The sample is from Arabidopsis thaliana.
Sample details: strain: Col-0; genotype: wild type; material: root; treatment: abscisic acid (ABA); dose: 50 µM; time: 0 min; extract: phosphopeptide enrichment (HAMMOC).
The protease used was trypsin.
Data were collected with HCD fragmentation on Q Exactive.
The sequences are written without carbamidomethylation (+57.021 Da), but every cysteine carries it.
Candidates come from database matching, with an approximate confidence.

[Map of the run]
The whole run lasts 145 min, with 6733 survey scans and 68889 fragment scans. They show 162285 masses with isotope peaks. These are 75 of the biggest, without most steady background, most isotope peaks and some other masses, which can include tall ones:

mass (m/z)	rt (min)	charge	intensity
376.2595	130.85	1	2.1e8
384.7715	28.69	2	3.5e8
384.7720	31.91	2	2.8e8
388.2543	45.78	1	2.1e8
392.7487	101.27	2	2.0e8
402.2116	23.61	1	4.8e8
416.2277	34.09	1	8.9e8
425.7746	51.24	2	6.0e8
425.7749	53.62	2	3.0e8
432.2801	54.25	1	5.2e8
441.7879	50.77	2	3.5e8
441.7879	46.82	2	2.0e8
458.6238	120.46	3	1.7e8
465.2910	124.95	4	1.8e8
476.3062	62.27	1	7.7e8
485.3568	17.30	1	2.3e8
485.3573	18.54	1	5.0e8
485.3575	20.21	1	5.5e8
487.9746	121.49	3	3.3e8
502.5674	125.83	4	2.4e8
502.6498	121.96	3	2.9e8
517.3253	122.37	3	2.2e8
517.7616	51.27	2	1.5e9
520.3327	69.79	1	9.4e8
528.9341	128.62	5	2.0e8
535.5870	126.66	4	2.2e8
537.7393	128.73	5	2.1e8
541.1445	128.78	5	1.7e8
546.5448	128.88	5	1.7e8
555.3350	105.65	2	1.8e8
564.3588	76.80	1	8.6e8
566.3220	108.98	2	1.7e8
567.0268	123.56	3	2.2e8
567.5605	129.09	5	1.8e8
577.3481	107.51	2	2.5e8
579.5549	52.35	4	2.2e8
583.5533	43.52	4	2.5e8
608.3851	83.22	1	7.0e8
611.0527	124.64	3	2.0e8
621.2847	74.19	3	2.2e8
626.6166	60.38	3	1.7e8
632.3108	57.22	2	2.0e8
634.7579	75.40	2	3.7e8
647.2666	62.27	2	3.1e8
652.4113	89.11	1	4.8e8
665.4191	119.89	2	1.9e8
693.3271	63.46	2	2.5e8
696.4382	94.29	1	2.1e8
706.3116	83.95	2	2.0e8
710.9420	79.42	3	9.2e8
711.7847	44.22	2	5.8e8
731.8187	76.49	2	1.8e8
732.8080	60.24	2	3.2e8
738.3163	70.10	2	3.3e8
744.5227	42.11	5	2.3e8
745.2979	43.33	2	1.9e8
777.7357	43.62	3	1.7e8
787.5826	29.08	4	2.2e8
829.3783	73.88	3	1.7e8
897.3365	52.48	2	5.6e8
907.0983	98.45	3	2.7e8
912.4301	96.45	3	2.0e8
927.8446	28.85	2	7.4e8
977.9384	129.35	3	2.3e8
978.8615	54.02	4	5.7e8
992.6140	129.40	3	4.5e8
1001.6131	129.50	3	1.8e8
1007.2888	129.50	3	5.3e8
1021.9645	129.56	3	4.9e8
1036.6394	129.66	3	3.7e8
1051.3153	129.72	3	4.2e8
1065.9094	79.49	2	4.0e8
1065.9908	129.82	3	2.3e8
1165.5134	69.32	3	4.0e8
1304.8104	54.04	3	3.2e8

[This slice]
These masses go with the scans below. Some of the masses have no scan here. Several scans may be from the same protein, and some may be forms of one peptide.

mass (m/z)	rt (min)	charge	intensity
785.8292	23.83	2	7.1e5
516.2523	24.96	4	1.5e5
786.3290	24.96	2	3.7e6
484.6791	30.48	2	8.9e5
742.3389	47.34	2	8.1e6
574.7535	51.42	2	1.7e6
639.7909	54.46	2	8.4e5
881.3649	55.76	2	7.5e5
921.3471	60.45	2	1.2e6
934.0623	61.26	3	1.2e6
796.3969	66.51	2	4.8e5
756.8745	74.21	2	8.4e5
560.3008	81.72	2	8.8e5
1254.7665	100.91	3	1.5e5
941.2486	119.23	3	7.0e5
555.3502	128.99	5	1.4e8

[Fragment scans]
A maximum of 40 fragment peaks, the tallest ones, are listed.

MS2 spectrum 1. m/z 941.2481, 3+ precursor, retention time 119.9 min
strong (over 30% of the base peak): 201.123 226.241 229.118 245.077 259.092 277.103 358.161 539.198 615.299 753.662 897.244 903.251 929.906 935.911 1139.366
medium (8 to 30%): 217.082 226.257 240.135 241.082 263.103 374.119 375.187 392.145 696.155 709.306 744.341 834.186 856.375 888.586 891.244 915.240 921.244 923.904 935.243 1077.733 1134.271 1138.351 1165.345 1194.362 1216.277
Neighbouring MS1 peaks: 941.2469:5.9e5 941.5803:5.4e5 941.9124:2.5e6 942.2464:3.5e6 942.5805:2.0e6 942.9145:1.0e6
Peak annotations: none made
Shortlist: not identified

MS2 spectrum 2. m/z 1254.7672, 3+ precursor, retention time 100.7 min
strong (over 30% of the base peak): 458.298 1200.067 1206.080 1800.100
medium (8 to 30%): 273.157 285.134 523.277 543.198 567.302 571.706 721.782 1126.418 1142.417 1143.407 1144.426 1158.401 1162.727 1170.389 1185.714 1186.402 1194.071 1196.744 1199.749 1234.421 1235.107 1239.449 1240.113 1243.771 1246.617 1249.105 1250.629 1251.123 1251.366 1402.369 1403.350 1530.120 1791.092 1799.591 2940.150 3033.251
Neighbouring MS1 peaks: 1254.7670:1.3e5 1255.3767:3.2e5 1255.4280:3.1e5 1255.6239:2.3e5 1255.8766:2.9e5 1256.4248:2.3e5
Peak annotations: none made
Shortlist: no reliable match

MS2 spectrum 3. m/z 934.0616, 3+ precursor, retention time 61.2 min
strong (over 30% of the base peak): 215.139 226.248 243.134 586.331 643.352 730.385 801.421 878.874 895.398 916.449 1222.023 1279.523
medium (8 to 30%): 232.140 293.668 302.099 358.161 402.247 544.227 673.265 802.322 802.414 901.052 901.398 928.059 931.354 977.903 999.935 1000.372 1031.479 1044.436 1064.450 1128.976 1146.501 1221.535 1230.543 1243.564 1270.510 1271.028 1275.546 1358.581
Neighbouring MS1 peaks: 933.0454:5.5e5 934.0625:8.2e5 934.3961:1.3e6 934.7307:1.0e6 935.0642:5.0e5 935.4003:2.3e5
Peak annotations: 232.140 is y2+, 402.247 is y4+, 586.331 is y6+, 293.668 is y6++, 643.352 is y7+, 730.385 is y8+, 801.421 is y9+, 916.449 is y10+, 1031.479 is y11+, 1146.501 is y12+, 1275.546 is y13+, 878.874 is y17++, 999.935 is y19++, 1064.450 is y20++, 1128.976 is y21++, 1279.523 is y24++, 243.134 is b2+, 358.161 is b3+, 544.227 is b5+, 673.265 is b6+, 931.354 is b8+, 1044.436 is b9+, 1243.564 is b11+, 1000.372 is b17++, 1358.581 is y14-H3PO4+, 1230.543 is y24-H3PO4++, 1270.510 is y24-H2O++, 215.139 is a2+, 901.398 is precursor-H3PO4+++, 928.059 is precursor-H2O+++, 302.099 is EDG internal
Shortlist:
* LEDGEEEELKATT(ph)EDDDASGPSGLGR (0.85)
* LEDGEEEELKAT(ph)TEDDDASGPSGLGR (0.10)
The site of the modification is ambiguous.
Protein: Probable protein phosphatase 2C 33 (PPC6-1, Q9M8R7)

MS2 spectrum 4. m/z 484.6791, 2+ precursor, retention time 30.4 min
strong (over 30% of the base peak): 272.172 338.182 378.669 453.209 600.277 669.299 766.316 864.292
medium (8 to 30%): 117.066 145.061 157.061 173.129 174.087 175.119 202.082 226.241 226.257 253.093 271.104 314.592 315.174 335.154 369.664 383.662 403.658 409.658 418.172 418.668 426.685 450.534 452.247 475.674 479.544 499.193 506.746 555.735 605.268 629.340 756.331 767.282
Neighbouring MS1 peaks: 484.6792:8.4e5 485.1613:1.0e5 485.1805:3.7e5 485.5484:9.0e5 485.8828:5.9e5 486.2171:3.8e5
Peak annotations: 175.119 is y1+, 338.182 is y2+, 453.209 is y3+, 600.277 is y4+, 767.282 is y5+, 202.082 is b2+, 669.299 is y5-H3PO4+, 335.154 is y5-H3PO4++, 756.331 is y6-H3PO4+, 378.669 is y6-H3PO4++, 271.104 is b3-H3PO4+, 418.172 is b4-H3PO4+, 174.087 is a2+, 475.674 is precursor-H2O++
Shortlist:
* NSS(ph)FDYR (0.99)
Protein: Probable protein phosphatase 2C 33 (PPC6-1, Q9M8R7)

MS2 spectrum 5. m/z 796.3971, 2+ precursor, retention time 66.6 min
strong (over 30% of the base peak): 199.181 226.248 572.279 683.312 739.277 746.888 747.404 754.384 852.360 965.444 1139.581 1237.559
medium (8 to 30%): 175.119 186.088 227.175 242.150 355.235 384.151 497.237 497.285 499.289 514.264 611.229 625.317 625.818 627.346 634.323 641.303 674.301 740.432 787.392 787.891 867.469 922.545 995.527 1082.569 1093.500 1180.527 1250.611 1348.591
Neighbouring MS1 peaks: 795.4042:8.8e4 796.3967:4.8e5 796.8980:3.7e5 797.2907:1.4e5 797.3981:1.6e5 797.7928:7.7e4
Peak annotations: 175.119 is y1+, 572.279 is y5+, 739.277 is y6+, 852.360 is y7+, 965.444 is y8+, 1093.500 is y10+, 1180.527 is y11+, 1237.559 is y12+, 683.312 is y13++, 227.175 is b2+, 355.235 is b3+, 499.289 is b5+, 627.346 is b7+, 740.432 is b8+, 641.303 is y6-H3PO4+, 754.384 is y7-H3PO4+, 867.469 is y8-H3PO4+, 995.527 is y10-H3PO4+, 1082.569 is y11-H3PO4+, 1139.581 is y12-H3PO4+, 1348.591 is y13-NH3+, 634.323 is y13-H3PO4++, 674.301 is y13-H2O++, 922.545 is b10-H3PO4+, 199.181 is a2+, 747.404 is precursor-H3PO4++, 787.392 is precursor-H2O++, 186.088 is QG internal, 242.150 is IQ internal, 787.891 is precursor-H2O++ M+1
Shortlist:
* LIQGSGAILS(ph)PGNER (0.99)
Protein: BZIP domain-containing protein (At2g46270, A0A5S9X7F5)

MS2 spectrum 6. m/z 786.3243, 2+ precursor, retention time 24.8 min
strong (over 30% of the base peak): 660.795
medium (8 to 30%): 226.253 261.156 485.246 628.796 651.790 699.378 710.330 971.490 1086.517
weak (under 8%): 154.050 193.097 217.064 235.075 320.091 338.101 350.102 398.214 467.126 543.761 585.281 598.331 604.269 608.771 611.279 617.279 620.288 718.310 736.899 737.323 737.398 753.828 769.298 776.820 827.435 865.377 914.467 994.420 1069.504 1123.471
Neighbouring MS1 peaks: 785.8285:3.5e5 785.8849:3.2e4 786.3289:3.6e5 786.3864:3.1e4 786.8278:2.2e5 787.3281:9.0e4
Peak annotations: 261.156 is y2+, 604.269 is y5+, 718.310 is y6+, 865.377 is y7+, 994.420 is y8+, 1123.471 is y9+, 193.097 is a2+
Shortlist:
* GYNNEEFNNNN(deam)NK (0.35)
* GYNNEEFNN(deam)NNNK (0.25)
* GYNNEEFNNN(deam)NNK (0.25)
The site of the modification is ambiguous.
Protein: F3M18.16 (At1g28400, Q9SGN8)

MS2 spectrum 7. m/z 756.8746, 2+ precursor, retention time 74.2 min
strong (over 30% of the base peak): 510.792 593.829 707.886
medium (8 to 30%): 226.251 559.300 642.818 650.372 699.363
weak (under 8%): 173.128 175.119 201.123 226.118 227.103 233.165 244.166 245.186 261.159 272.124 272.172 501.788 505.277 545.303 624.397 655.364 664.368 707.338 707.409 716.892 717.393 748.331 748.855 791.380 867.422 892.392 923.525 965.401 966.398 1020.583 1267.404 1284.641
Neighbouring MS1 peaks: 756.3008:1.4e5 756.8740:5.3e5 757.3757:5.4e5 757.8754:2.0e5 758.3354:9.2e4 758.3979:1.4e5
Peak annotations: 175.119 is y1+, 272.172 is y2+, 624.397 is y5+, 923.525 is y8+, 1020.583 is y9+, 510.792 is y9++, 1284.641 is y11+, 642.818 is y11++, 699.363 is y12++, 545.303 is y10-H3PO4++, 593.829 is y11-H3PO4++, 650.372 is y12-H3PO4++, 791.380 is b8-H3PO4+, 201.123 is a2+, 707.886 is precursor-H3PO4++
Shortlist:
* DIPS(ph)PPAMPVRPR (0.99)
Protein: hypothetical protein (AT9943_LOCUS11292, A0A7G2EJ78)

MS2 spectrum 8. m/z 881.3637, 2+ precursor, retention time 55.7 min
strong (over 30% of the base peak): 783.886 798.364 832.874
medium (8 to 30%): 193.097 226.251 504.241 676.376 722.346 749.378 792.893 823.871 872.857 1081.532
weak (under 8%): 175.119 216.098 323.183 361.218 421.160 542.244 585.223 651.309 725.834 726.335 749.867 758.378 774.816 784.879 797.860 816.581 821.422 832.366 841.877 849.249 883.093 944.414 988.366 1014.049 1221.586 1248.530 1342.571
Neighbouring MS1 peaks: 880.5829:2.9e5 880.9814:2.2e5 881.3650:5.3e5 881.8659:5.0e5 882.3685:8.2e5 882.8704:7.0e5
Peak annotations: 175.119 is y1+, 361.218 is y3+, 676.376 is y6+, 797.860 is y14++, 421.160 is b3+, 323.183 is b3-H3PO4+, 988.366 is b9-H3PO4+, 832.366 is precursor-H3PO4++, 872.857 is precursor-NH3++
Shortlist:
* S(ph)PRPGSPCS(ph)PAFSVR (0.65)
* S(ph)PRPGS(ph)PCSPAFSVR (0.20)
The site of the modification is ambiguous.
Protein: Probable protein phosphatase 2C 33 (PPC6-1, Q9M8R7)

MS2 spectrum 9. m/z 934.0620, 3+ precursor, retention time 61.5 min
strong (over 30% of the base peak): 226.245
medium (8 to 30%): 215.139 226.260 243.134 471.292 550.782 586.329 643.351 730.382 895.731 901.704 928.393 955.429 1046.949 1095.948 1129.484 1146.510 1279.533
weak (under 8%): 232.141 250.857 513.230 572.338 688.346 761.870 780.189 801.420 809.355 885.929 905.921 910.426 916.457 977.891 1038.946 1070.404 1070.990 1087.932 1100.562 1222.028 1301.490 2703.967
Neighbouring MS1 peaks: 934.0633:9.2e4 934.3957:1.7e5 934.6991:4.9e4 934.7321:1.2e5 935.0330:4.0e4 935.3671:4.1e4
The same precursor as scan 3 and at about the same time. A modification may sit on another residue here, which would move the fragments between the two sites. The peaks in common include that scan's y2+, y6+, y7+, y8+, y9+, y10+, y12+ and y24++.
Peak annotations: 232.141 is y2+, 586.329 is y6+, 643.351 is y7+, 730.382 is y8+, 801.420 is y9+, 916.457 is y10+, 1146.510 is y12+, 1222.028 is y23++, 1279.533 is y24++, 243.134 is b2+, 1129.484 is y12-NH3+, 1070.404 is b19-H2O++, 215.139 is a2+, 928.393 is precursor-NH3+++
Shortlist:
* LEDGEEEELKAT(ph)TEDDDASGPSGLGR (0.50)
* LEDGEEEELKATT(ph)EDDDASGPSGLGR (0.35)
The site of the modification is ambiguous.
Protein: Probable protein phosphatase 2C 33 (PPC6-1, Q9M8R7)

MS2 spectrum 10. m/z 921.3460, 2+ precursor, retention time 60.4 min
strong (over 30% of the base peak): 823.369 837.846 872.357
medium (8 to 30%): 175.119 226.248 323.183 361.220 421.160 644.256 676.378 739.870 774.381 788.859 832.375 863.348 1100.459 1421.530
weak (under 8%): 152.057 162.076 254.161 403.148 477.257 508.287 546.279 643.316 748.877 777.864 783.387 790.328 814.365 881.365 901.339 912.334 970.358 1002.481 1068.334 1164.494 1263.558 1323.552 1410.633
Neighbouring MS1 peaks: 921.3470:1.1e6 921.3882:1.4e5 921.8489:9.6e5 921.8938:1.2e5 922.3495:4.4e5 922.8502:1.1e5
Peak annotations: 175.119 is y1+, 361.220 is y3+, 508.287 is y4+, 676.378 is y6+, 1100.459 is y9+, 1421.530 is y12+, 837.846 is y14++, 421.160 is b3+, 1002.481 is y9-H3PO4+, 1323.552 is y12-H3PO4+, 788.859 is y14-H3PO4++, 323.183 is b3-H3PO4+, 403.148 is b3-H2O+, 477.257 is b5-H3PO4+, 644.256 is b6-H3PO4+, 901.339 is b8-H3PO4+, 1068.334 is b9-H3PO4+, 872.357 is precursor-H3PO4++, 912.334 is precursor-H2O++, 254.161 is PR internal
Shortlist:
* S(ph)PRPGS(ph)PCS(ph)PAFSVR (0.99)
Protein: Probable protein phosphatase 2C 33 (PPC6-1, Q9M8R7)

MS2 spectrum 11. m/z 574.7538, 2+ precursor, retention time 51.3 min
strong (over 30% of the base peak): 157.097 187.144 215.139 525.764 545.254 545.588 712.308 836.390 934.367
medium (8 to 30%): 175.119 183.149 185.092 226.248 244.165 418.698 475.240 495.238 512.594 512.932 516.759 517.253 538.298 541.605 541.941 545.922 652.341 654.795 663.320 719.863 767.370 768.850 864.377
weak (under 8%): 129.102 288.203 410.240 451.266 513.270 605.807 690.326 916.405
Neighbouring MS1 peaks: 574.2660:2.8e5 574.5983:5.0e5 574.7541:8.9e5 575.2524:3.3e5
Peak annotations: 175.119 is y1+, 288.203 is y2+, 451.266 is y3+, 538.298 is y4+, 652.341 is y5+, 767.370 is y6+, 934.367 is y7+, 215.139 is b2+, 836.390 is y7-H3PO4+, 418.698 is y7-H3PO4++, 475.240 is y8-H3PO4++, 187.144 is a2+, 525.764 is precursor-H3PO4++
Shortlist:
* TLS(ph)DNSYLR (0.99)
Protein: DUF676 domain-containing protein (At1g58350, A0A654EL18)

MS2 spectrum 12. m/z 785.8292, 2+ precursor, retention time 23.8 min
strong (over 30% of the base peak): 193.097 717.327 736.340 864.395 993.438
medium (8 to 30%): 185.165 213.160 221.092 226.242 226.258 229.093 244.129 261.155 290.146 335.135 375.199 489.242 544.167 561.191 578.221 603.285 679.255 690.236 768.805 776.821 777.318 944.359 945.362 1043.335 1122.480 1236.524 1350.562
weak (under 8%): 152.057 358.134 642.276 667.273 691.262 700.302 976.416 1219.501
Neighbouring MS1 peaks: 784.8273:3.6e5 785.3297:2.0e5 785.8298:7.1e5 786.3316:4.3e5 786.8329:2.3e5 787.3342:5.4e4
Peak annotations: 261.155 is y2+, 375.199 is y3+, 489.242 is y4+, 603.285 is y5+, 717.327 is y6+, 864.395 is y7+, 993.438 is y8+, 1122.480 is y9+, 1236.524 is y10+, 1350.562 is y11+, 221.092 is b2+, 335.135 is b3+, 578.221 is b5+, 244.129 is y2-NH3+, 700.302 is y6-NH3+, 976.416 is y8-NH3+, 1219.501 is y10-NH3+, 667.273 is y11-NH3++, 561.191 is b5-NH3+, 690.236 is b6-NH3+, 193.097 is a2+, 776.821 is precursor-H2O++, 777.318 is precursor-NH3++, 229.093 is NN internal, 358.134 is NNE internal
Shortlist:
* GYNNEEFNNNNNK (0.99)
Protein: F3M18.16 (At1g28400, Q9SGN8)

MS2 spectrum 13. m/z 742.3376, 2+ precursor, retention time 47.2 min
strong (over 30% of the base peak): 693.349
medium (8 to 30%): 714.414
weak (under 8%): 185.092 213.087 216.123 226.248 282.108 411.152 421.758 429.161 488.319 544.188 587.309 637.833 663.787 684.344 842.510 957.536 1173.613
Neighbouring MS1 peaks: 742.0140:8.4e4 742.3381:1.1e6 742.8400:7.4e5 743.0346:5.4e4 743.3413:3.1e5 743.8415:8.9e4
Peak annotations: 488.319 is y4+, 714.414 is y6+, 842.510 is y7+, 421.758 is y7++, 957.536 is y8+, 1173.613 is y10+, 587.309 is y10++, 637.833 is y11++, 213.087 is b2-H3PO4+, 429.161 is b4-H3PO4+, 544.188 is b5-H3PO4+, 693.349 is precursor-H3PO4++
Shortlist:
* (ac)-S(ph)TSEDKPEIISR (0.95)
Protein: hypothetical protein (AT9943_LOCUS9383, A0A7G2EKA0)

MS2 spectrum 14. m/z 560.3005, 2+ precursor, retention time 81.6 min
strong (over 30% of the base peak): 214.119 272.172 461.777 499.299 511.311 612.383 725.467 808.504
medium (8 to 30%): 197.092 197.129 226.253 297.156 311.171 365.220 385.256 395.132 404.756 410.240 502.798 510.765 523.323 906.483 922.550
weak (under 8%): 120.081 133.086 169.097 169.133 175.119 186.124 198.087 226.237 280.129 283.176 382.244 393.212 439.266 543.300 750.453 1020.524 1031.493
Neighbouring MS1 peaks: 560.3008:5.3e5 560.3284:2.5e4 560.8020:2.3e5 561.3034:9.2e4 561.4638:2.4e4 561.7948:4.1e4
Peak annotations: 175.119 is y1+, 272.172 is y2+, 385.256 is y3+, 499.299 is y4+, 612.383 is y5+, 725.467 is y6+, 906.483 is y7+, 1020.524 is y8+, 510.765 is y8++, 214.119 is b2+, 395.132 is b3+, 808.504 is y7-H3PO4+, 404.756 is y7-H3PO4++, 922.550 is y8-H3PO4+, 461.777 is y8-H3PO4++, 197.092 is b2-NH3+, 297.156 is b3-H3PO4+, 410.240 is b4-H3PO4+, 523.323 is b5-H3PO4+, 750.453 is b7-H3PO4+, 186.124 is a2+, 511.311 is precursor-H3PO4++
Shortlist:
* VNT(ph)LLNLPR (0.99)
Protein: Probable protein phosphatase 2C 33 (PPC6-1, Q9M8R7)

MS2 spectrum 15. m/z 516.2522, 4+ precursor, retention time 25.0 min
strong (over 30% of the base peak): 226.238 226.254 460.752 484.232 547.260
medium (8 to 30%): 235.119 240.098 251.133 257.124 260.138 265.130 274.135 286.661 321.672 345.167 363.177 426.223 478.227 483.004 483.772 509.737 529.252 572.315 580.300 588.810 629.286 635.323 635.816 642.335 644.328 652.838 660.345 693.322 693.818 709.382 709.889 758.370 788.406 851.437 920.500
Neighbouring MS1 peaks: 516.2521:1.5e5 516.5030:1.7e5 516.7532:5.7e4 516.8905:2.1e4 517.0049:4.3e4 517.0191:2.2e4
Peak annotations: 509.737 is y8++, 758.370 is y12++, 235.119 is b2+, 363.177 is b3+, 547.260 is b5+, 274.135 is b5++, 660.345 is b6+, 788.406 is b7+, 920.500 is y8-H3PO4+, 460.752 is y8-H3PO4++, 588.810 is y10-H3PO4++, 629.286 is y10-NH3++, 652.838 is y11-H3PO4++, 693.322 is y11-NH3++, 709.382 is y12-H3PO4++, 345.167 is b3-H2O+, 529.252 is b5-H2O+, 265.130 is b5-H2O++, 642.335 is b6-H2O+, 321.672 is b6-H2O++, 257.124 is QQ internal, 693.818 is y11-NH3++ M+1, 709.889 is y12-H3PO4++ M+1
Shortlist:
* HPQPSLQQQPS(ph)KVNEHK (0.90)
Protein: Uncharacterized protein (At3g12540, Q9LHB3)

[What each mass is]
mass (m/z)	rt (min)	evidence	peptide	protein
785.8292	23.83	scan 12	GYNNEEFNNNNNK	F3M18.16 (Q9SGN8)
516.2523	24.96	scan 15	HPQPSLQQQPS(ph)KVNEHK	Uncharacterized protein (Q9LHB3)
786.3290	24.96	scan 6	GYNNEEFNNNN(deam)NK (site uncertain)	F3M18.16 (Q9SGN8)
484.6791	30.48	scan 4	NSS(ph)FDYR	PPC6-1
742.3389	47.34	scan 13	(ac)-S(ph)TSEDKPEIISR	hypothetical protein (A0A7G2EKA0)
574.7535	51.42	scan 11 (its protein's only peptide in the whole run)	TLS(ph)DNSYLR	DUF676 domain-containing protein (A0A654EL18) (rests on one peptide)
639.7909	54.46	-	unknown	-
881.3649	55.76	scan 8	S(ph)PRPGSPCS(ph)PAFSVR (site uncertain)	PPC6-1
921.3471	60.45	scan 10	S(ph)PRPGS(ph)PCS(ph)PAFSVR	PPC6-1
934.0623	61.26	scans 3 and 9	LEDGEEEELKATT(ph)EDDDASGPSGLGR (site uncertain)	PPC6-1
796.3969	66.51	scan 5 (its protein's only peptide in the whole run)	LIQGSGAILS(ph)PGNER	BZIP domain-containing protein (A0A5S9X7F5) (rests on one peptide)
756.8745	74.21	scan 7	DIPS(ph)PPAMPVRPR	hypothetical protein (A0A7G2EJ78)
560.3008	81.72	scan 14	VNT(ph)LLNLPR	PPC6-1
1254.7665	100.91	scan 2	unknown	-
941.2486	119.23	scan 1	unknown	-
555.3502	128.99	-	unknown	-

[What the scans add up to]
- Scans 3, 4, 8, 9, 10 and 14: 4 peptides of Probable protein phosphatase 2C 33 (PPC6-1, Q9M8R7). These scans cover residues 11-25, 38-44, 410-435 and 479-487 of its 492 residues.